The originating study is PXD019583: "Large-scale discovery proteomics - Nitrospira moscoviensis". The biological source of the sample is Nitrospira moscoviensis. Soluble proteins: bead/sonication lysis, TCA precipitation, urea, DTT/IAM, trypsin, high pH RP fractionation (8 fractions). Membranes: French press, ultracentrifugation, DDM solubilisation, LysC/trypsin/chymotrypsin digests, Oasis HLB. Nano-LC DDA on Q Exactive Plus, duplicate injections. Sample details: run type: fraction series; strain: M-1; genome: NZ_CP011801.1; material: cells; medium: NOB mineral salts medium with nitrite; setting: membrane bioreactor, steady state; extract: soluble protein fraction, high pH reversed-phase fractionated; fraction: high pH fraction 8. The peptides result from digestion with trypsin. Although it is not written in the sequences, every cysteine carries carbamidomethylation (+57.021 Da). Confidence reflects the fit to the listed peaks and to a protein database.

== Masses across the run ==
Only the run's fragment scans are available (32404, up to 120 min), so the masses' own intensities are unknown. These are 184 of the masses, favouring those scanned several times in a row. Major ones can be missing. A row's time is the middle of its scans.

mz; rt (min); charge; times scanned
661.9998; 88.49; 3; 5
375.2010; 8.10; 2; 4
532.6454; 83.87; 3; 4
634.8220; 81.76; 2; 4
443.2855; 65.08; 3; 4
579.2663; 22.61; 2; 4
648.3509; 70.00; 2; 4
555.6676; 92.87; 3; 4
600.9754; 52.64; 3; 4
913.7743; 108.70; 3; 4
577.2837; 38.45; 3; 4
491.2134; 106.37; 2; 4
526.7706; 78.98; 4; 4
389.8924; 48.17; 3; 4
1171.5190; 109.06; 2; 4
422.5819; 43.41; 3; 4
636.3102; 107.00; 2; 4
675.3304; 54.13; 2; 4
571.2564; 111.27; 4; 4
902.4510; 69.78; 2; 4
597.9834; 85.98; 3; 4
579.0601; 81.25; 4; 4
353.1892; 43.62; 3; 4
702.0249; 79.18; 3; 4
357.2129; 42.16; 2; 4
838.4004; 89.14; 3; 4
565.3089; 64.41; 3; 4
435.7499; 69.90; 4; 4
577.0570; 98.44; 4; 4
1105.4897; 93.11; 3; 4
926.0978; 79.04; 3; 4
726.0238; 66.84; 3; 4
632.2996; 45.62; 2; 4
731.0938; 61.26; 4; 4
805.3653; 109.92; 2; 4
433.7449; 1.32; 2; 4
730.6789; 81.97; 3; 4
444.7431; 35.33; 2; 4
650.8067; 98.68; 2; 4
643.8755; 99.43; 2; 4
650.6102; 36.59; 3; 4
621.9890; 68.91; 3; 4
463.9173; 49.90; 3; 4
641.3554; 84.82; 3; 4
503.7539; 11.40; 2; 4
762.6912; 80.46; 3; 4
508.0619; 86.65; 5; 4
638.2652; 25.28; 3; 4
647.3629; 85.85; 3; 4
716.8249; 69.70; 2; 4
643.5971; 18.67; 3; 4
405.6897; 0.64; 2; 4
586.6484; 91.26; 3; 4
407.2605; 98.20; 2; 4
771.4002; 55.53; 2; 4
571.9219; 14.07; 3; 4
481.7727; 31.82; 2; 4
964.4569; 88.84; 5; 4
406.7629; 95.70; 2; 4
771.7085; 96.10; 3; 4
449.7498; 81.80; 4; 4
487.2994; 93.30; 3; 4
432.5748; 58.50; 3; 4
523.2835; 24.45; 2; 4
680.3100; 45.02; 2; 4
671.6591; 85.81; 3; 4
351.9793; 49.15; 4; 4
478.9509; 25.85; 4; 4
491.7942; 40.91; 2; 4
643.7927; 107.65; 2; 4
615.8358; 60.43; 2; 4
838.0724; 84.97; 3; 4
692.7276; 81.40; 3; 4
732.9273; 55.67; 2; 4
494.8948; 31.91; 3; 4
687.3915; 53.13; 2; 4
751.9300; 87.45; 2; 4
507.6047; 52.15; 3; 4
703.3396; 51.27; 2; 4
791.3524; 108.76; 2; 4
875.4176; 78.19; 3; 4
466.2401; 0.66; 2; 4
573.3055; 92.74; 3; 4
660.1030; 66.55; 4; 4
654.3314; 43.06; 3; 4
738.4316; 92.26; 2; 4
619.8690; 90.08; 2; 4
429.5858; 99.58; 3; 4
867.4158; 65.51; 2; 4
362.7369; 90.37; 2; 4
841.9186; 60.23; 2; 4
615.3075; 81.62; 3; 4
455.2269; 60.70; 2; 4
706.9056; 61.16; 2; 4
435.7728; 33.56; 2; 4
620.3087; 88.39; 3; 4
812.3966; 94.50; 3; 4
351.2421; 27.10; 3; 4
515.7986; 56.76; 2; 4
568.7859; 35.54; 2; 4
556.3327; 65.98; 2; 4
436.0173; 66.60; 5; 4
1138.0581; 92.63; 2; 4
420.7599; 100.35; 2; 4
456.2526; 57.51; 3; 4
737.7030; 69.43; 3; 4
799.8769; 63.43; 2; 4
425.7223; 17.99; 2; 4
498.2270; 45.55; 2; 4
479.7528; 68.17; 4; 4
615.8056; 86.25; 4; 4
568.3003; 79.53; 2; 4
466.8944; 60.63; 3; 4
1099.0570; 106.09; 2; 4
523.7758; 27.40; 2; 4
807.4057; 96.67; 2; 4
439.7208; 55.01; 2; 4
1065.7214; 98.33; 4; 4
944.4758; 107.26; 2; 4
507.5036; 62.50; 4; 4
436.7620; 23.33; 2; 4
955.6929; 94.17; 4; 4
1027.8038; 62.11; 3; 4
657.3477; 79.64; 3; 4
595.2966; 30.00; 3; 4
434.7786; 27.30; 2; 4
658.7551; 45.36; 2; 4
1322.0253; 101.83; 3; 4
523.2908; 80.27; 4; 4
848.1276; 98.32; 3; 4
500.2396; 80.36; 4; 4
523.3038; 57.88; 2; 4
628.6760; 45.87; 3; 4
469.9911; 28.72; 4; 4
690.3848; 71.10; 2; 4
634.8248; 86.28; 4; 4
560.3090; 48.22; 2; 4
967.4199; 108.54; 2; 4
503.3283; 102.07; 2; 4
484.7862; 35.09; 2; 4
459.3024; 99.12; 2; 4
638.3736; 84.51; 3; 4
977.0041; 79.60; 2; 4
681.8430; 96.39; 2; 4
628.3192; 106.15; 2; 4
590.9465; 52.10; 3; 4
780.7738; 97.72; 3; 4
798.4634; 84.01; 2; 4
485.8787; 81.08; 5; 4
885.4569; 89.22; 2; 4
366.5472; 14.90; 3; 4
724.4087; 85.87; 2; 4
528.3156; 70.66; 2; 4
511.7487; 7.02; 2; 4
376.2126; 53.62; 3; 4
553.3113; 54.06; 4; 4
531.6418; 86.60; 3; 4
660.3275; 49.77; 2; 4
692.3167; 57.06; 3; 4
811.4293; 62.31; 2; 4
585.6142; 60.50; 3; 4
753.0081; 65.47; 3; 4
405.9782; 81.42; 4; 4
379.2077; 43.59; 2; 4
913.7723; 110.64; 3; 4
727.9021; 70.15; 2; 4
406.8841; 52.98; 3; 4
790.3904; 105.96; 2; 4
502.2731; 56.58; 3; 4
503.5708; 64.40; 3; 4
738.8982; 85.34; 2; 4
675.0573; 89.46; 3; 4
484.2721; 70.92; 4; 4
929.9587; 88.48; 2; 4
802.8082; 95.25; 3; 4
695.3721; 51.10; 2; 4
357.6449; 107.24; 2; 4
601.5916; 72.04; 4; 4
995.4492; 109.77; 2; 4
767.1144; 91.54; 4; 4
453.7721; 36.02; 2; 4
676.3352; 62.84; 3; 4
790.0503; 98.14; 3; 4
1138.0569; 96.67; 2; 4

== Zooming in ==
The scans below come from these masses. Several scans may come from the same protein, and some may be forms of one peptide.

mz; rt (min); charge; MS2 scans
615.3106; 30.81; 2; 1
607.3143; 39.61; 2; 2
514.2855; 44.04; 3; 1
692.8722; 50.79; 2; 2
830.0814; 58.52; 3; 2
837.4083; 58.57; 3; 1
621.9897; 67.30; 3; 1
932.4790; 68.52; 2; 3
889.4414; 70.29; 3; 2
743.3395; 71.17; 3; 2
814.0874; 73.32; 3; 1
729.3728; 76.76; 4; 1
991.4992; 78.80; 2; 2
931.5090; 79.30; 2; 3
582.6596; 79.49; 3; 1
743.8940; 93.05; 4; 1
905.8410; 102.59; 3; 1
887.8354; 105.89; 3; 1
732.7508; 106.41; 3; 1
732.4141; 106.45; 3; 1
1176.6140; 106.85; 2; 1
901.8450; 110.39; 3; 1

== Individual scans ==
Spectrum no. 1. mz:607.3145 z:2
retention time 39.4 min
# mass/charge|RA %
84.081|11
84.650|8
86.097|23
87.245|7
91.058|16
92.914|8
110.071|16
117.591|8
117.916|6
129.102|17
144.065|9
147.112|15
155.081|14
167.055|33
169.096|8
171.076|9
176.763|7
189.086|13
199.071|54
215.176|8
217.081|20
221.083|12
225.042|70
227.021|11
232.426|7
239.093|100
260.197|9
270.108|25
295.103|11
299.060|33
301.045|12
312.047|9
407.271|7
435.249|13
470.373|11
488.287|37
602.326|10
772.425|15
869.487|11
Peak identities: 147.112 -> y1 +K, 260.197 -> y2 +I, 488.287 -> y4 +PM, 602.326 -> y5 +N, 772.425 -> y7 +AV, 869.487 -> y8 +P, 435.249 -> y8²⁺, 217.081 -> b2 +DT, 129.102 -> y1-H2O, 199.071 -> b2-H2O, 270.108 -> b3-H2O, 189.086 -> a2, 84.081 -> K-NH3 immonium, 86.097 -> L/I immonium
ID: DTAGPAVNPMIK, 0.99
Protein: K(+)-insensitive pyrophosphate-energized proton pump (hppA, A0A0K2GGC2)

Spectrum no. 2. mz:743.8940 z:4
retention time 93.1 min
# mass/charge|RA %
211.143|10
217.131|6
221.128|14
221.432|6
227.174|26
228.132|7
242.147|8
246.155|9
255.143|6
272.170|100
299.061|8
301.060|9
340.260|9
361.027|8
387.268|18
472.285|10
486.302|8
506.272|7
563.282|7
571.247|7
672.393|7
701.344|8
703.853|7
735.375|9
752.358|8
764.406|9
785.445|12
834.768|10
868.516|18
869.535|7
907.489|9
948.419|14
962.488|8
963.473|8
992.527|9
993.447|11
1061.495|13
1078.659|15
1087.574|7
Peak identities: 272.170 -> y2 +PR, 227.174 -> b2 +LL, 340.260 -> b3 +L, 764.406 -> b13²⁺, 255.143 -> y2-NH3
ID: LLLIQHLDVTHDEILFMVSDRPDPR, 0.60 or something else, 0.40
Protein: Uncharacterized protein (NITMOv2_2530, A0A0K2GDC5), if the peptide is right

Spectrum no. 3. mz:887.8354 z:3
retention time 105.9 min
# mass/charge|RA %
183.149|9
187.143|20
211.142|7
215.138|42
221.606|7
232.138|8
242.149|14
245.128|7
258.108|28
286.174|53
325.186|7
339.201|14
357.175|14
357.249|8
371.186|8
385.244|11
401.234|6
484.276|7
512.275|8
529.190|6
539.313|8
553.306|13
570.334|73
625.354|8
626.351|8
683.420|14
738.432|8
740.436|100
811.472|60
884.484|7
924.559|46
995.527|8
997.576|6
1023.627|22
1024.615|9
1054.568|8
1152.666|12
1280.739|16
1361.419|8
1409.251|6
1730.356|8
Peak identities: 232.138 -> y2 +GR, 570.334 -> y5 +PIQ, 683.420 -> y6 +L, 740.436 -> y7 +G, 811.472 -> y8 +A, 924.559 -> y9 +I, 1023.627 -> y10 +V, 1152.666 -> y11 +E, 1280.739 -> y12 +Q, 215.138 -> b2 +TL, 286.174 -> b3 +A, 385.244 -> b4 +V, 553.306 -> y5-NH3, 539.313 -> b6-H2O, 626.351 -> b7-H2O, 187.143 -> a2, 357.249 -> a4, 183.149 -> internal-PL-CO, 211.142 -> internal-PL, 242.149 -> internal-IQ, 258.108 -> internal-QE, 339.201 -> internal-PIQ, 357.175 -> internal-QEV, 484.276 -> internal-ELIQ, 625.354 -> internal-PLTAEL
ID: TLAVATSPLTAELIQEVIAGLPIQGR, 0.90
Protein: Uncharacterized protein (NITMOv2_2530, A0A0K2GDC5)

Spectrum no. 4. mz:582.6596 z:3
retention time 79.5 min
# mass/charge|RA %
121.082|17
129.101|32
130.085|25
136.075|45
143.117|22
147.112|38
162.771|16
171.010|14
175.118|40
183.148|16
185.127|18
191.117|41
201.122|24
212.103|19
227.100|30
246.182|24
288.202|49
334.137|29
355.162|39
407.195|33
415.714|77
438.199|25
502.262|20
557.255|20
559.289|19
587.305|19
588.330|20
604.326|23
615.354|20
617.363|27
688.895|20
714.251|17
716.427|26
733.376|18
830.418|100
Peak identities: 147.112 -> y1 +K, 246.182 -> y2 +V, 604.326 -> y5 +QTE, 733.376 -> y6 +E, 830.418 -> y7 +P, 415.714 -> y7²⁺, 129.101 -> y1-H2O, 130.085 -> y1-NH3, 587.305 -> y5-NH3, 407.195 -> y7-NH3²⁺, 502.262 -> b5-H2O, 615.354 -> b6-H2O, 185.127 -> internal-AL, 227.100 -> internal-PE, 355.162 -> internal-PEQ, 136.075 -> Y immonium
ID: LTAYALIGIPEQTEVK, 0.90
Protein: Uncharacterized protein (NITMOv2_2530, A0A0K2GDC5)

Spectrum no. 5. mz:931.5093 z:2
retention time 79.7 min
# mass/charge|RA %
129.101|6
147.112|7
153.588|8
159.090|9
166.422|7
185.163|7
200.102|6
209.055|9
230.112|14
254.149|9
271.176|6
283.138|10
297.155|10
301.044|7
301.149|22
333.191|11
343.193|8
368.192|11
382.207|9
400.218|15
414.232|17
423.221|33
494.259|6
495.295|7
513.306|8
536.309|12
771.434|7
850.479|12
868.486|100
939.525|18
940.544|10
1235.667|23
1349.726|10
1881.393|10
Peak identities: 147.112 -> y1 +K, 333.191 -> y2 +W, 771.434 -> y6, 868.486 -> y7 +P, 939.525 -> y8 +A, 1235.667 -> y11 +PAQ, 1349.726 -> y12 +N, 343.193 -> b4, 414.232 -> b5 +A, 513.306 -> b6 +V, 129.101 -> y1-H2O, 850.479 -> y7-H2O, 254.149 -> b3-H2O, 495.295 -> b6-H2O, 200.102 -> internal-AQ, 230.112 -> internal-TGA, 283.138 -> internal-NPA, 297.155 -> internal-PAQ, 301.149 -> internal-TGAA, 368.192 -> internal-PAQA, 382.207 -> internal-AVNP, 423.221 -> internal-PPLD, 159.090 -> W immonium
ID: LTGAAVNPAQAPPLDLWK, 0.99
Protein: Uncharacterized protein (NITMOv2_2530, A0A0K2GDC5)

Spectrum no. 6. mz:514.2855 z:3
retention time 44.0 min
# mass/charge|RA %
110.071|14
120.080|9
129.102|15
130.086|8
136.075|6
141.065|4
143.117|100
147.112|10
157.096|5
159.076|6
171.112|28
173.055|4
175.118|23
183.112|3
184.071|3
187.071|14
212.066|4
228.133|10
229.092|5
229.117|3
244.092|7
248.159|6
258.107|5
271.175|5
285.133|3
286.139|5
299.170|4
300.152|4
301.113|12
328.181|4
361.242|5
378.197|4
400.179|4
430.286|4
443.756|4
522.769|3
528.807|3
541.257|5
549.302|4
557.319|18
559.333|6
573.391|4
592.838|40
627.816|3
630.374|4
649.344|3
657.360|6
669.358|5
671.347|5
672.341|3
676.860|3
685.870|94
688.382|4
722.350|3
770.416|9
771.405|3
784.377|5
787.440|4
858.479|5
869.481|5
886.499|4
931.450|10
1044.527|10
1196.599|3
Peak identities: 175.118 -> y1 +R, 430.286 -> y3 +VR, 559.333 -> y4 +E, 787.440 -> y6 +VE, 886.499 -> y7 +V, 443.756 -> y7²⁺, 528.807 -> y9²⁺ +GL, 557.319 -> y10²⁺ +G, 592.838 -> y11²⁺ +A, 657.360 -> y12²⁺ +E, 685.870 -> y13²⁺ +G, 171.112 -> b2 +AV, 228.133 -> b3 +G, 671.347 -> y5-NH3, 770.416 -> y6-NH3, 869.481 -> y7-NH3, 676.860 -> y13-H2O²⁺, 143.117 -> a2, 159.076 -> internal-GE-CO, 187.071 -> internal-GE, 229.117 -> internal-VE, 258.107 -> internal-GEA, 286.139 -> internal-VGE, 299.170 -> internal-AGGL
ID: AVGEAGGLVVEEVRR, 0.99
Protein: K(+)-insensitive pyrophosphate-energized proton pump (hppA, A0A0K2GGC2)
Likely also present: VGDQVLFDKYSGSK, 3+, precursor 514.93. Ions: 147.112 -> y1, 157.096 -> b2, 378.197 -> y4, 400.179 -> b4, 541.257 -> y5, 669.358 -> y6, 784.377 -> y7, 931.450 -> y8, 1044.527 -> y9

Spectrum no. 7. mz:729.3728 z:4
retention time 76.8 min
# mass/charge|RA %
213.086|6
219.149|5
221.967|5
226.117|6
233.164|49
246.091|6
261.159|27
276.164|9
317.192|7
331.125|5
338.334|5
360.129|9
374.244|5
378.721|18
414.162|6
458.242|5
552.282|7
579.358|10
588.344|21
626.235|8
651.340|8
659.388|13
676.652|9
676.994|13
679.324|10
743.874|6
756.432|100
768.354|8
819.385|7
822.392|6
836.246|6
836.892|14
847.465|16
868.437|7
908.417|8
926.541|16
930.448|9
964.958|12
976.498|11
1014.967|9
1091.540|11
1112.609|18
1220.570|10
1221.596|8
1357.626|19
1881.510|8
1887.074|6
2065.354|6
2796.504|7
Peak identities: 317.192 -> y3 +AAR, 588.344 -> y6 +GTL, 659.388 -> y7 +A, 756.432 -> y8 +P, 378.721 -> y8²⁺, 926.541 -> y10 +GI, 1112.609 -> y11 +W, 213.086 -> b2-NH3, 414.162 -> b4-H2O, 768.354 -> b14-NH3²⁺, 836.892 -> b15-NH3²⁺, 1014.967 -> b18-NH3²⁺, 226.117 -> internal-PAG, 331.125 -> internal-SDQ
ID: QTSDQTVLQDHEIGHIWGIPAGTLAAR, 0.60 or something else, 0.40
Protein: Uncharacterized protein (NITMOv2_2530, A0A0K2GDC5), if the peptide is right
Likely also present: IFLMNNVHEDEPVVFETR, 3+, precursor 730.36. Ions: 261.159 -> b2, 276.164 -> y2, 374.244 -> b3, 651.340 -> y5, 847.465 -> y7, 1091.540 -> y9, 1220.570 -> y10, 1357.626 -> y11

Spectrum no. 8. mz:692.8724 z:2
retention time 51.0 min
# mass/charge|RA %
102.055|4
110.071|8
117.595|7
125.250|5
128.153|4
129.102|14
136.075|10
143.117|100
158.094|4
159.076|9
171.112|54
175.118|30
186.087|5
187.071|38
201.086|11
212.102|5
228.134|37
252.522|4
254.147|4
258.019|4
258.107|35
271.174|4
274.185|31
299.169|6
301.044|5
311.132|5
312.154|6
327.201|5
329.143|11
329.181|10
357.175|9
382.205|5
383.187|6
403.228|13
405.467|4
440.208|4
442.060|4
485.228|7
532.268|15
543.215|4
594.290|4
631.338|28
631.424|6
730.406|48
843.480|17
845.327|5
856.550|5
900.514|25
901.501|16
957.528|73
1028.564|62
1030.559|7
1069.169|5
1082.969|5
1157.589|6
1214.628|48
Compared with scan 6, this peptide measures about 156.10 Da lighter. Shared peaks include scan 6's b2, b3 and y1. Shifted by that mass: that scan's y3 to 274.185 (y2 here), y4 to 403.228 (y3 here), y6 to 631.338 (y5 here), y7 to 730.406 (y6 here).
Peak identities: 175.118 -> y1 +R, 274.185 -> y2 +V, 403.228 -> y3 +E, 532.268 -> y4 +E, 631.338 -> y5 +V, 730.406 -> y6 +V, 843.480 -> y7 +L, 900.514 -> y8 +G, 957.528 -> y9 +G, 1028.564 -> y10 +A, 1214.628 -> y12 +GE, 171.112 -> b2 +AV, 228.134 -> b3 +G, 357.175 -> b4 +E, 485.228 -> b6 +AG, 158.094 -> y1-NH3, 143.117 -> a2, 329.181 -> a4, 159.076 -> internal-GE-CO, 186.087 -> internal-AGG, 187.071 -> internal-GE, 201.086 -> internal-EA, 258.107 -> internal-GEA, 299.169 -> internal-AGGL, 327.201 -> internal-GGLV, 102.055 -> E immonium
ID: AVGEAGGLVVEEVR, 0.99
Protein: K(+)-insensitive pyrophosphate-energized proton pump (hppA, A0A0K2GGC2)

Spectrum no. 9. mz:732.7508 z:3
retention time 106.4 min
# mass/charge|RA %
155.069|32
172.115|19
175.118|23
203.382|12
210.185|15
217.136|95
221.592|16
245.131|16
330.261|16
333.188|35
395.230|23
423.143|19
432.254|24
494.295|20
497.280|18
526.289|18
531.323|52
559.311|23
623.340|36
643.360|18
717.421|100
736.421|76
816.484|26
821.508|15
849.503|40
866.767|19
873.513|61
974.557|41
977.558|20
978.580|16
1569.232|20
Peak identities: 175.118 -> y1 +R, 333.188 -> y3 +GT, 432.254 -> y4 +V, 531.323 -> y5 +V, 717.421 -> y7 +SV, 816.484 -> y8 +V, 873.513 -> y9 +G, 974.557 -> y10 +T, 245.131 -> b2 +MI, 217.136 -> a2, 494.295 -> internal-PPSIV, 623.340 -> internal-PPSIVE
ID: MIPPSIVELLQTGVSVVVGTR picked at isotope +1, 0.90
Protein: Pyridoxamine 5'-phosphate oxidase putative domain-containing protein (NITMOv2_0463, A0A0K2G7S5)

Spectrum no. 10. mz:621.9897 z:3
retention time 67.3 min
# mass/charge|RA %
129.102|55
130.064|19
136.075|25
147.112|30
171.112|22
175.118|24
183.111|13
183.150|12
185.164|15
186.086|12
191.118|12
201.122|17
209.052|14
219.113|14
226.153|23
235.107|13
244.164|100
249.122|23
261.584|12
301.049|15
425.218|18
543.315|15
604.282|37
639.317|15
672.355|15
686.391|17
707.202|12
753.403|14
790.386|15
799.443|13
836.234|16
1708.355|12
Peak identities: 147.112 -> y1 +K, 244.164 -> y2 +P, 543.315 -> y5 +LAD, 672.355 -> y6 +E, 790.386 -> b8, 753.403 -> b15²⁺, 129.102 -> y1-H2O, 226.153 -> y2-H2O, 604.282 -> b6-H2O, 201.122 -> a2
ID: EVAAHNPALAAFELADPK, 0.90
Protein: K(+)-insensitive pyrophosphate-energized proton pump (hppA, A0A0K2GGC2)

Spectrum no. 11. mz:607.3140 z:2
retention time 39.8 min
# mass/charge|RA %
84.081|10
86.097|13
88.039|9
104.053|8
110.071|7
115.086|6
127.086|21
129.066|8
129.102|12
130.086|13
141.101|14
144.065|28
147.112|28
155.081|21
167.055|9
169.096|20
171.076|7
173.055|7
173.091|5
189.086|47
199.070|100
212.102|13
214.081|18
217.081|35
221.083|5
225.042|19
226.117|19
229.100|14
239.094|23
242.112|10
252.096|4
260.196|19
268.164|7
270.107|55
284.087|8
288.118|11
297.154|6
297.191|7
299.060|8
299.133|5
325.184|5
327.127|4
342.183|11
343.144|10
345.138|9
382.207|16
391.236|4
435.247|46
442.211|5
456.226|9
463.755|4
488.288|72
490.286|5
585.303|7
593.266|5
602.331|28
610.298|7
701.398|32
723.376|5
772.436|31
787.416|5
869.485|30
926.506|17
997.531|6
The same precursor as scan 1 and at about the same time. Recurring here: that scan's b2, y1, y2, y4, y5, y7, y8 and y8²⁺.
Peak identities: 147.112 -> y1 +K, 260.196 -> y2 +I, 391.236 -> y3 +M, 488.288 -> y4 +P, 602.331 -> y5 +N, 701.398 -> y6 +V, 772.436 -> y7 +A, 869.485 -> y8 +P, 435.247 -> y8²⁺, 926.506 -> y9 +G, 463.755 -> y9²⁺, 217.081 -> b2 +DT, 288.118 -> b3 +A, 345.138 -> b4 +G, 129.102 -> y1-H2O, 130.086 -> y1-NH3, 585.303 -> y5-NH3, 199.070 -> b2-H2O, 270.107 -> b3-H2O, 327.127 -> b4-H2O, 88.039 -> a1, 189.086 -> a2, 127.086 -> internal-GP-CO, 129.066 -> internal-AG, 141.101 -> internal-PA-CO, 155.081 -> internal-GP, 169.096 -> internal-PA, 173.091 -> internal-TA, 212.102 -> internal-NP, 226.117 -> internal-AGP, 229.100 -> internal-PM, 268.164 -> internal-PAV, 297.154 -> internal-AGPA, 325.184 -> internal-GPAV, 342.183 -> internal-PMI, 343.144 -> internal-NPM, 382.207 -> internal-PAVN, 442.211 -> internal-VNPM, 456.226 -> internal-NPMI, 610.298 -> internal-PAVNPM, 84.081 -> K-NH3 immonium, 86.097 -> L/I immonium, 104.053 -> M immonium
ID: DTAGPAVNPMIK, 0.99
Protein: K(+)-insensitive pyrophosphate-energized proton pump (hppA, A0A0K2GGC2)

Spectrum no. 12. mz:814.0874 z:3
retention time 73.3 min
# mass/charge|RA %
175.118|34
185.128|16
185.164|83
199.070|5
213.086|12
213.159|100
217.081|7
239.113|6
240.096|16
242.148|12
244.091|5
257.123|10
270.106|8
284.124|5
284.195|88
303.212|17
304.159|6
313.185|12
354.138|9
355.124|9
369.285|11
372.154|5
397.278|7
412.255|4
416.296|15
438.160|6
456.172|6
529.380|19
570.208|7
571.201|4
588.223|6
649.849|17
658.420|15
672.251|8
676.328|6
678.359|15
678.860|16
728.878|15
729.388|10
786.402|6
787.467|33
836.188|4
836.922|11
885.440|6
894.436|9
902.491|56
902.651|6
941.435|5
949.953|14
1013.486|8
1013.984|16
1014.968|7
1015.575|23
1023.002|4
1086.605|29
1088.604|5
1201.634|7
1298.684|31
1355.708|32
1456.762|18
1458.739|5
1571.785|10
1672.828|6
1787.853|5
Peak identities: 175.118 -> y1 +R, 303.212 -> y2 +K, 416.296 -> y3 +L, 529.380 -> y4 +L, 658.420 -> y5 +E, 787.467 -> y6 +E, 902.491 -> y7 +D, 1015.575 -> y8 +L, 1086.605 -> y9 +A, 1201.634 -> y10 +D, 1298.684 -> y11 +P, 649.849 -> y11²⁺, 1355.708 -> y12 +G, 678.359 -> y12²⁺, 1456.762 -> y13 +T, 728.878 -> y13²⁺, 1571.785 -> y14 +D, 786.402 -> y14²⁺, 1672.828 -> y15 +T, 836.922 -> y15²⁺, 1787.853 -> y16 +D, 894.436 -> y16²⁺, 213.159 -> b2 +LV, 284.195 -> b3 +A, 397.278 -> b4 +I, 885.440 -> y16-H2O²⁺, 949.953 -> y17-NH3²⁺, 1013.486 -> y18-H2O²⁺, 1013.984 -> y18-NH3²⁺, 185.164 -> a2, 369.285 -> a4, 185.128 -> internal-AI, 199.070 -> internal-DT-H2O, 213.086 -> internal-PD, 217.081 -> internal-DT, 242.148 -> internal-IQ, 244.091 -> internal-QD, 257.123 -> internal-QQ, 270.106 -> internal-GPD, 284.124 -> internal-PDA, 313.185 -> internal-AIQ, 412.255 -> internal-VAIQ, 678.860 -> y12²⁺ isotope
ID: LVAIQQDTDTGPDALDEELLKR, 0.99
Protein: Uncharacterized protein (NITMOv2_2530, A0A0K2GDC5)

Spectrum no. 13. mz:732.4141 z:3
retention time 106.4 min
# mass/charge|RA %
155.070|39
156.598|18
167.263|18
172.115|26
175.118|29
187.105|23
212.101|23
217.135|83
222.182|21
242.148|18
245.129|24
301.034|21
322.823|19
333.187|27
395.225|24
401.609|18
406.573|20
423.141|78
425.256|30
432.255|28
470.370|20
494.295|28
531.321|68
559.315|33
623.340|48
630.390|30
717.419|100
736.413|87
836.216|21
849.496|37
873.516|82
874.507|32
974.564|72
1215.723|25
Peak identities: 175.118 -> y1 +R, 333.187 -> y3 +GT, 432.255 -> y4 +V, 531.321 -> y5 +V, 630.390 -> y6 +V, 717.419 -> y7 +S, 873.516 -> y9 +GV, 974.564 -> y10 +T, 1215.723 -> y12 +LQ, 245.129 -> b2 +MI, 217.135 -> a2, 187.105 -> internal-VS, 242.148 -> internal-LQ, 395.225 -> internal-IPPS, 494.295 -> internal-PPSIV, 623.340 -> internal-PPSIVE
ID: MIPPSIVELLQTGVSVVVGTR, 0.90
Protein: Pyridoxamine 5'-phosphate oxidase putative domain-containing protein (NITMOv2_0463, A0A0K2G7S5)

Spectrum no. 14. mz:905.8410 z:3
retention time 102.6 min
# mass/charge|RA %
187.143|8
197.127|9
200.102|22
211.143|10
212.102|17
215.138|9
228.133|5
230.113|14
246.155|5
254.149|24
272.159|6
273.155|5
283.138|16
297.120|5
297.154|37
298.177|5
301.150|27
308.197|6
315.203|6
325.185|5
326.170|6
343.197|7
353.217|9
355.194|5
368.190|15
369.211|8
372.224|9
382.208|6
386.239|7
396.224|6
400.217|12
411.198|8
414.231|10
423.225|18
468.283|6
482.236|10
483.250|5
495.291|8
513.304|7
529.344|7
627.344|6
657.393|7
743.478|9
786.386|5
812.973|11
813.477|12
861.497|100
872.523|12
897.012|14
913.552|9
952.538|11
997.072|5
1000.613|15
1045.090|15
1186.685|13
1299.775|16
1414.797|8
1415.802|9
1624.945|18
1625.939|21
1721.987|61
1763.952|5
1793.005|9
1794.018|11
Relative to scan 5, this peptide measures about 853.50 Da heavier. Shared peaks include that scan's b4, b5 and b6. Shifted by that mass: scan 5's y1 to 1000.613 (y9 here), y2 to 1186.685 (y10 here), y6 to 1624.945 (y14 here), y7 to 1721.987 (y15 here), y8 to 1793.005 (y16 here).
Peak identities: 246.155 -> y2 +AR, 529.344 -> y5 +AVL, 743.478 -> y7 +TL, 872.523 -> y8 +E, 1000.613 -> y9 +K, 1186.685 -> y10 +W, 1299.775 -> y11 +L, 1414.797 -> y12 +D, 1624.945 -> y14 +PL, 812.973 -> y14²⁺, 1721.987 -> y15 +P, 861.497 -> y15²⁺, 1793.005 -> y16 +A, 897.012 -> y16²⁺, 1045.090 -> y19²⁺ +PAQ, 215.138 -> b2 +LT, 272.159 -> b3 +G, 343.197 -> b4 +A, 414.231 -> b5 +A, 513.304 -> b6 +V, 627.344 -> b7 +N, 952.538 -> y17-NH3²⁺, 197.127 -> b2-H2O, 254.149 -> b3-H2O, 325.185 -> b4-H2O, 396.224 -> b5-H2O, 495.291 -> b6-H2O, 187.143 -> a2, 315.203 -> a4, 386.239 -> a5, 200.102 -> internal-AQ, 211.143 -> internal-PL, 212.102 -> internal-NP, 230.113 -> internal-TGA, 283.138 -> internal-NPA, 297.154 -> internal-PAQ, 301.150 -> internal-TGAA, 308.197 -> internal-PPL, 326.170 -> internal-PLD, 368.190 -> internal-PAQA, 382.208 -> internal-AVNP, 411.198 -> internal-NPAQ, 423.225 -> internal-PPLD, 813.477 -> y14²⁺ isotope, 1415.802 -> y12 isotope, 1625.939 -> y14 isotope, 1794.018 -> y16 isotope
ID: LTGAAVNPAQAPPLDLWKETLAVLAR, 0.99
Protein: Uncharacterized protein (NITMOv2_2530, A0A0K2GDC5)

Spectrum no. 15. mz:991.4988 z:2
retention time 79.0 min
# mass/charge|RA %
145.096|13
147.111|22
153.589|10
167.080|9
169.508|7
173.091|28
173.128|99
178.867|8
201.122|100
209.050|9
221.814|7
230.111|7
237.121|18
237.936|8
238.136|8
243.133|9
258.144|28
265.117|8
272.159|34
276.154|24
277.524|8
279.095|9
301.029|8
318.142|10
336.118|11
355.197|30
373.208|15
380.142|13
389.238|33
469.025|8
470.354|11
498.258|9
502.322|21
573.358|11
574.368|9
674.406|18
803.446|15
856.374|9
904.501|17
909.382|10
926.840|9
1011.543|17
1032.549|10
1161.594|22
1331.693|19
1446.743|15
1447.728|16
Peak identities: 147.111 -> y1 +K, 276.154 -> y2 +E, 389.238 -> y3 +I, 502.322 -> y4 +L, 573.358 -> y5 +A, 674.406 -> y6 +T, 803.446 -> y7 +E, 904.501 -> y8 +T, 1032.549 -> y9 +Q, 1161.594 -> y10 +E, 1331.693 -> y12 +GL, 201.122 -> b2 +SI, 272.159 -> b3 +A, 373.208 -> b4 +T, 258.144 -> y2-H2O, 355.197 -> b4-H2O, 173.128 -> a2, 145.096 -> internal-AT-CO, 173.091 -> internal-AT, 230.111 -> internal-QT, 237.121 -> internal-TY-CO, 243.133 -> internal-LE, 265.117 -> internal-TY, 279.095 -> internal-YD, 336.118 -> internal-YDG, 380.142 -> internal-TYD
ID: SIATYDGLEQTETALIEK, 0.99
Protein: Uncharacterized protein (NITMOv2_2530, A0A0K2GDC5)

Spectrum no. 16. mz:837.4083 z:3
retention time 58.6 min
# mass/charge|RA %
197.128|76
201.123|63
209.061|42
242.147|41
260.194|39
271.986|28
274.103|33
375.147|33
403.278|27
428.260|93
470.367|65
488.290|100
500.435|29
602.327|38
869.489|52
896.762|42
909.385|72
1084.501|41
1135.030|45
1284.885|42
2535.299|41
Peak identities: 260.194 -> y2 +IK, 488.290 -> y4 +PM, 602.327 -> y5 +N, 869.489 -> y8 +PAV, 1084.501 -> y21²⁺, 1135.030 -> y22²⁺ +T, 242.147 -> b3 +AAV, 909.385 -> b10, 201.123 -> internal-VT
ID: AAVTGDTVGDPYKDTAGPAVNPMIK with a sodium ion in place of a proton (+21.982 Da); the site is not settled, 0.40 or something else, 0.60
Protein: K(+)-insensitive pyrophosphate-energized proton pump (hppA, A0A0K2GGC2), if the peptide is right

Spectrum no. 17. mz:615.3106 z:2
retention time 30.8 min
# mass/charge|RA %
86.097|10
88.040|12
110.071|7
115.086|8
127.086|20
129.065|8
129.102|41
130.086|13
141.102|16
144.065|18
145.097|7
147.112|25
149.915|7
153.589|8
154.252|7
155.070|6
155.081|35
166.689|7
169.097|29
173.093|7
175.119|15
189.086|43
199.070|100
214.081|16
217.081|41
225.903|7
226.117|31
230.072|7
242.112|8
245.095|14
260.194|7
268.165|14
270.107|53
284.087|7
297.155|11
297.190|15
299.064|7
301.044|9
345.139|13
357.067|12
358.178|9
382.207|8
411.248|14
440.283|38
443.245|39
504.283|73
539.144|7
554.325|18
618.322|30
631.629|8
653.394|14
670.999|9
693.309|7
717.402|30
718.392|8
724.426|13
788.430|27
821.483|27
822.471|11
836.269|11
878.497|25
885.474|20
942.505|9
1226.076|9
Against scan 1, the neutral mass is about 15.99 Da heavier. The peaks in common include that scan's b2, y1 and y2. Moved by the same mass, divided by the ion's charge: that scan's y4 to 504.283, y5 to 618.322, y7 to 788.430, y8 to 885.474, y8²⁺ to 443.245.
Peak identities: 147.112 -> y1 +K, 260.194 -> y2 +I, 504.283 -> y4 +PM[Oxidation], 618.322 -> y5 +N, 788.430 -> y7 +AV, 885.474 -> y8 +P, 443.245 -> y8²⁺, 942.505 -> y9 +G, 217.081 -> b2 +DT, 345.139 -> b4 +AG, 129.102 -> y1-H2O, 130.086 -> y1-NH3, 440.283 -> y4-CH4SO, 554.325 -> y5-CH4SO, 653.394 -> y6-CH4SO, 821.483 -> y8-CH4SO, 411.248 -> y8-CH4SO²⁺, 199.070 -> b2-H2O, 270.107 -> b3-H2O, 88.040 -> a1, 189.086 -> a2, 127.086 -> internal-GP-CO, 129.065 -> internal-AG, 141.102 -> internal-PA-CO, 145.097 -> internal-TA-CO, 155.081 -> internal-GP, 169.097 -> internal-PA, 173.093 -> internal-TA, 226.117 -> internal-AGP, 245.095 -> internal-PM[Oxidation], 268.165 -> internal-PAV, 297.155 -> internal-AGPA, 358.178 -> internal-PM[Oxidation]I, 382.207 -> internal-PAVN, 86.097 -> L/I immonium
ID: DTAGPAVNPM[Oxidation]IK, 0.99
Protein: K(+)-insensitive pyrophosphate-energized proton pump (hppA, A0A0K2GGC2)

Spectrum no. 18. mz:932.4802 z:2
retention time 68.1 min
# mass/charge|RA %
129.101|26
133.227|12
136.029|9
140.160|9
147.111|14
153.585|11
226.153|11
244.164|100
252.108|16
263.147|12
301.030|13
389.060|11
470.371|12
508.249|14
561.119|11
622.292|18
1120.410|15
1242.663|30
Peak identities: 147.111 -> y1 +K, 244.164 -> y2 +P, 1242.663 -> y12, 508.249 -> b5, 622.292 -> b6 +N, 129.101 -> y1-H2O, 226.153 -> y2-H2O, 252.108 -> internal-HN
ID: EVAAHNPALAAFELADPK, 0.60 or something else, 0.40
Protein: K(+)-insensitive pyrophosphate-energized proton pump (hppA, A0A0K2GGC2), if the peptide is right

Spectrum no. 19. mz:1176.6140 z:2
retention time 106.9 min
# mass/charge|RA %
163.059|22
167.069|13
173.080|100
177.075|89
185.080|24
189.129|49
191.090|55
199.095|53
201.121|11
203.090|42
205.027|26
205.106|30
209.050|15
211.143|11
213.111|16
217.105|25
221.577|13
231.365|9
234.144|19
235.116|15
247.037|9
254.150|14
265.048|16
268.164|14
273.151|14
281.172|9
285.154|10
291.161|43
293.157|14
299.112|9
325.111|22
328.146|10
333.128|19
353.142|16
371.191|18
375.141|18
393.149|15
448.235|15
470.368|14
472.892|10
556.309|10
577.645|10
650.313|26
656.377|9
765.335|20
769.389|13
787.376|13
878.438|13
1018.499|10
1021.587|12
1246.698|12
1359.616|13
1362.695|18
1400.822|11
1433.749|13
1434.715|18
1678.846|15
Peak identities: 234.144 -> y2 +SK, 448.235 -> y4 +DV, 650.313 -> y6 +AM, 765.335 -> y7 +D, 878.438 -> y8 +L, 1362.695 -> y13, 1433.749 -> y14 +A, 201.121 -> b2 +LS, 371.191 -> b4-H2O
ID: LSSTLATMLASGVQLLDAMDVSK picked at isotope +1, 0.90
Protein: General secretion pathway protein F (gspF, A0A0K2GC48)

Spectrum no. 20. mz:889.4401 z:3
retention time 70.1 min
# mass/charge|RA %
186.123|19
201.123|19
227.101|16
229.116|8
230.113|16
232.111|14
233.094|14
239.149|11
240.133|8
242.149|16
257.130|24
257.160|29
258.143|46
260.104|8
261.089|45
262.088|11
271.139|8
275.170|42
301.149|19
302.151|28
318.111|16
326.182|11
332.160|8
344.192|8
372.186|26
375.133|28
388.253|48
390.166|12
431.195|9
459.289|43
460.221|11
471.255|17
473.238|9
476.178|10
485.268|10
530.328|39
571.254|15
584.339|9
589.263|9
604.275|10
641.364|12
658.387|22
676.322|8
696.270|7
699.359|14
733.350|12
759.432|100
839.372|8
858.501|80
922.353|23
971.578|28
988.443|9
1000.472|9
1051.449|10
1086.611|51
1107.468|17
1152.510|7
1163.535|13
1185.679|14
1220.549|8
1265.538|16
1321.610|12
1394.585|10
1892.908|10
Peak identities: 275.170 -> y2 +QK, 388.253 -> y3 +I, 459.289 -> y4 +A, 530.328 -> y5 +A, 658.387 -> y6 +Q, 759.432 -> y7 +T, 858.501 -> y8 +V, 971.578 -> y9 +I, 1086.611 -> y10 +D, 1185.679 -> y11 +V, 302.151 -> b3 +GIM, 431.195 -> b4 +E, 589.263 -> b6 +GT, 1000.472 -> b10, 1163.535 -> b11 +Y, 1220.549 -> b12 +G, 1321.610 -> b13 +T, 257.160 -> y2-H2O, 258.143 -> y2-NH3, 641.364 -> y6-NH3, 584.339 -> y11-H2O²⁺, 571.254 -> b6-H2O, 186.123 -> internal-GK, 201.123 -> internal-VT, 227.101 -> internal-PE, 229.116 -> internal-DI, 230.113 -> internal-TQ, 232.111 -> internal-CV-CO, 233.094 -> internal-ME-CO, 242.149 -> internal-IQ, 260.104 -> internal-CV, 261.089 -> internal-ME, 271.139 -> internal-QAA, 301.149 -> internal-TQA, 318.111 -> internal-MEG, 344.192 -> internal-GTGK, 372.186 -> internal-TQAA, 375.133 -> internal-CVD, 390.166 -> internal-PEY, 476.178 -> internal-TCVD
ID: GIMEGTGKPEYGTCVDIVTQAAIQK, 0.99
Protein: K(+)-insensitive pyrophosphate-energized proton pump (hppA, A0A0K2GGC2)

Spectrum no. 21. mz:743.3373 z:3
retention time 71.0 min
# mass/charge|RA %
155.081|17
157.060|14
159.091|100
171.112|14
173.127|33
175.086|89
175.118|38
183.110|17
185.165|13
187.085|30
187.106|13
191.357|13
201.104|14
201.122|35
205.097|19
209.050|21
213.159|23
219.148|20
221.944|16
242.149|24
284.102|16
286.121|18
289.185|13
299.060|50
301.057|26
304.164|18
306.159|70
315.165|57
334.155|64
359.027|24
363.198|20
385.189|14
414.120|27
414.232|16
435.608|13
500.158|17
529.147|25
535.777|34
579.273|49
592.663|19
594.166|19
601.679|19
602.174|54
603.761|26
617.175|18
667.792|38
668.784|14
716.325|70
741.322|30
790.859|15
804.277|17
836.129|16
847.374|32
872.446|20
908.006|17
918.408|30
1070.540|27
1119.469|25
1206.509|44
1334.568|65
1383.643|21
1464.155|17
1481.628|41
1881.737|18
Peak identities: 175.118 -> y1 +R, 363.198 -> y3 +ST, 579.273 -> y5 +SE, 716.325 -> y6 +H, 847.374 -> y7 +M, 918.408 -> y8 +A, 1119.469 -> y10 +SN, 1206.509 -> y11 +S, 603.761 -> y11²⁺, 1334.568 -> y13 +GA, 667.792 -> y13²⁺, 1481.628 -> y14 +F, 741.322 -> y14²⁺, 790.859 -> y15²⁺ +V, 334.155 -> b2 +FW, 306.159 -> a2, 173.127 -> internal-SL-CO, 185.165 -> internal-LV-CO, 201.122 -> internal-SL, 205.097 -> internal-FG, 213.159 -> internal-LV, 304.164 -> internal-VFG, 315.165 -> internal-NSL, 414.232 -> internal-NSLV, 159.091 -> W immonium
ID: FWNSLVFGASSNAMHSESTR, 0.90
Protein: Uncharacterized protein (NITMOv2_2530, A0A0K2GDC5)

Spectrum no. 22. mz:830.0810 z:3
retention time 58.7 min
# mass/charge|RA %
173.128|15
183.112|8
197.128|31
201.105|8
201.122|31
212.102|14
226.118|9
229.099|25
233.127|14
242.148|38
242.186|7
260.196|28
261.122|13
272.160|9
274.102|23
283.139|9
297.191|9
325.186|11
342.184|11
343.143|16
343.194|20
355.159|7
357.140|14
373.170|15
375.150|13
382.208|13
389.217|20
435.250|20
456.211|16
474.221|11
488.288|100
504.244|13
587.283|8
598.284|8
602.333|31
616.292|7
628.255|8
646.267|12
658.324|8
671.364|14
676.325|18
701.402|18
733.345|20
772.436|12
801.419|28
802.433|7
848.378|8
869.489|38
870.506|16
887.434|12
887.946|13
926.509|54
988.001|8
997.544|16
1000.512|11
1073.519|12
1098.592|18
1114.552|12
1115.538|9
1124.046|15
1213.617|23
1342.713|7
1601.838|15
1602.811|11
Compared with scan 1, this peptide measures about 1274.61 Da heavier. Shared peaks include that scan's y2, y4, y5, y7, y8 and y8²⁺.
Peak identities: 260.196 -> y2 +IK, 488.288 -> y4 +PM, 602.333 -> y5 +N, 701.402 -> y6 +V, 772.436 -> y7 +A, 869.489 -> y8 +P, 435.250 -> y8²⁺, 926.509 -> y9 +G, 997.544 -> y10 +A, 1098.592 -> y11 +T, 1213.617 -> y12 +D, 671.364 -> y13²⁺ +K, 1601.838 -> y15 +PY, 801.419 -> y15²⁺, 887.434 -> y17²⁺ +GD, 1073.519 -> y21²⁺, 1124.046 -> y22²⁺ +T, 242.148 -> b3 +AAV, 343.194 -> b4 +T, 616.292 -> b7 +GDT, 242.186 -> y2-H2O, 1115.538 -> y22-NH3²⁺, 325.186 -> b4-H2O, 382.208 -> b5-H2O, 598.284 -> b7-H2O, 173.128 -> internal-VT-CO, 183.112 -> internal-VT-H2O, 201.105 -> internal-PM-CO, 201.122 -> internal-VT, 212.102 -> internal-NP, 226.118 -> internal-AGP, 229.099 -> internal-PM, 233.127 -> internal-PY-CO, 261.122 -> internal-PY, 272.160 -> internal-AVT, 274.102 -> internal-TGD, 342.184 -> internal-PMI, 343.143 -> internal-NPM, 373.170 -> internal-VTGD, 375.150 -> internal-TGDT, 389.217 -> internal-PYK, 504.244 -> internal-DPYK, 676.325 -> internal-PYKDTA
ID: AAVTGDTVGDPYKDTAGPAVNPMIK, 0.99
Protein: K(+)-insensitive pyrophosphate-energized proton pump (hppA, A0A0K2GGC2)

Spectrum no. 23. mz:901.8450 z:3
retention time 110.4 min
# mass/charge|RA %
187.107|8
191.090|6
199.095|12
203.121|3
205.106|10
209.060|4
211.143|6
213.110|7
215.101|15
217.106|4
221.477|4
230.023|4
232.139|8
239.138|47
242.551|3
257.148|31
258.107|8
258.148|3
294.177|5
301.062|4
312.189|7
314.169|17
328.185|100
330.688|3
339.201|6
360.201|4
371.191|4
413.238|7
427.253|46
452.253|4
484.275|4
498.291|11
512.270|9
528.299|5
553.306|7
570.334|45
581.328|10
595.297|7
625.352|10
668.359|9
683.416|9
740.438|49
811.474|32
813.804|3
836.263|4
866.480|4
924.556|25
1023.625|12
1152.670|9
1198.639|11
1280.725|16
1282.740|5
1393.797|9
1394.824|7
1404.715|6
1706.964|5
Compared with scan 3, this peptide measures about 42.03 Da heavier. Recurring here: that scan's y5, y6, y7, y8, y9, y10, y11 and y12.
Peak identities: 232.139 -> y2 +GR, 360.201 -> y3 +Q, 570.334 -> y5 +PI, 683.416 -> y6 +L, 740.438 -> y7 +G, 811.474 -> y8 +A, 924.556 -> y9 +I, 1023.625 -> y10 +V, 1152.670 -> y11 +E, 1280.725 -> y12 +Q, 1393.797 -> y13 +I, 1706.964 -> y16 +AEL, 257.148 -> b2 +[Acetyl]-TL, 328.185 -> b3 +A, 427.253 -> b4 +V, 498.291 -> b5 +A, 553.306 -> y5-NH3, 239.138 -> b2-H2O, 581.328 -> b6-H2O, 668.359 -> b7-H2O, 211.143 -> internal-PL, 258.107 -> internal-QE, 312.189 -> internal-PLT, 314.169 -> internal-AEL, 339.201 -> internal-PIQ, 371.191 -> internal-IQE, 413.238 -> internal-EVIA, 484.275 -> internal-ELIQ, 512.270 -> internal-PLTAE, 625.352 -> internal-PLTAEL
ID: [Acetyl]-TLAVATSPLTAELIQEVIAGLPIQGR, 0.99
Protein: Uncharacterized protein (NITMOv2_2530, A0A0K2GDC5)

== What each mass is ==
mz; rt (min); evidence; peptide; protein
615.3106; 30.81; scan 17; DTAGPAVNPM[Oxidation]IK; hppA
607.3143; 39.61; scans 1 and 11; DTAGPAVNPMIK; hppA
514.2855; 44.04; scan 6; AVGEAGGLVVEEVRR; hppA
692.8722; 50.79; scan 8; AVGEAGGLVVEEVR; hppA
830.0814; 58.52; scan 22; AAVTGDTVGDPYKDTAGPAVNPMIK; hppA
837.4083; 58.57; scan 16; AAVTGDTVGDPYKDTAGPAVNPMIK and a sodium ion in place of a proton (+21.982 Da), position not fixed by the fragments (only a guess); hppA, if the peptide is right
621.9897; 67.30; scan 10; EVAAHNPALAAFELADPK; hppA
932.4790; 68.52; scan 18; EVAAHNPALAAFELADPK (uncertain); hppA, if the peptide is right
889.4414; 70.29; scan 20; GIMEGTGKPEYGTCVDIVTQAAIQK; hppA
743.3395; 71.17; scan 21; FWNSLVFGASSNAMHSESTR; Uncharacterized protein (A0A0K2GDC5)
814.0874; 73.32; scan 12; LVAIQQDTDTGPDALDEELLKR; Uncharacterized protein (A0A0K2GDC5)
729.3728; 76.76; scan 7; QTSDQTVLQDHEIGHIWGIPAGTLAAR (uncertain); Uncharacterized protein (A0A0K2GDC5), if the peptide is right
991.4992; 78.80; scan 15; SIATYDGLEQTETALIEK; Uncharacterized protein (A0A0K2GDC5)
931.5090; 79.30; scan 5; LTGAAVNPAQAPPLDLWK; Uncharacterized protein (A0A0K2GDC5)
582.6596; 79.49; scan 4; LTAYALIGIPEQTEVK; Uncharacterized protein (A0A0K2GDC5)
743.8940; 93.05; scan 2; LLLIQHLDVTHDEILFMVSDRPDPR (uncertain); Uncharacterized protein (A0A0K2GDC5), if the peptide is right
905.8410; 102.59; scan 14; LTGAAVNPAQAPPLDLWKETLAVLAR; Uncharacterized protein (A0A0K2GDC5)
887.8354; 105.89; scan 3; TLAVATSPLTAELIQEVIAGLPIQGR; Uncharacterized protein (A0A0K2GDC5)
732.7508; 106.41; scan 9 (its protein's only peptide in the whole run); MIPPSIVELLQTGVSVVVGTR picked at isotope +1; Pyridoxamine 5'-phosphate oxidase putative domain-containing protein (A0A0K2G7S5) (rests on one peptide)
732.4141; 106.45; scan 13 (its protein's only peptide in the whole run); MIPPSIVELLQTGVSVVVGTR; Pyridoxamine 5'-phosphate oxidase putative domain-containing protein (A0A0K2G7S5) (rests on one peptide)
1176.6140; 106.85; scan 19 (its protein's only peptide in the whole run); LSSTLATMLASGVQLLDAMDVSK picked at isotope +1; gspF (rests on one peptide)
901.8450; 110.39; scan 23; [Acetyl]-TLAVATSPLTAELIQEVIAGLPIQGR; Uncharacterized protein (A0A0K2GDC5)

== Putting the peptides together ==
- Scans 1, 6, 8, 10, 11, 17, 20 and 22: 6 peptides of K(+)-insensitive pyrophosphate-energized proton pump (hppA, A0A0K2GGC2). These scans cover residues 493-510, 532-546, 553-577 and 646-670 of its 685 residues. Scans 16 and 18 may belong here too.
- Scans 3, 4, 5, 12, 14, 15, 21 and 23: 7 peptides of Uncharacterized protein (NITMOv2_2530, A0A0K2GDC5). These scans cover residues 2-27, 234-259, 265-318 and 326-347 of its 394 residues. Scans 2 and 7 may belong here too.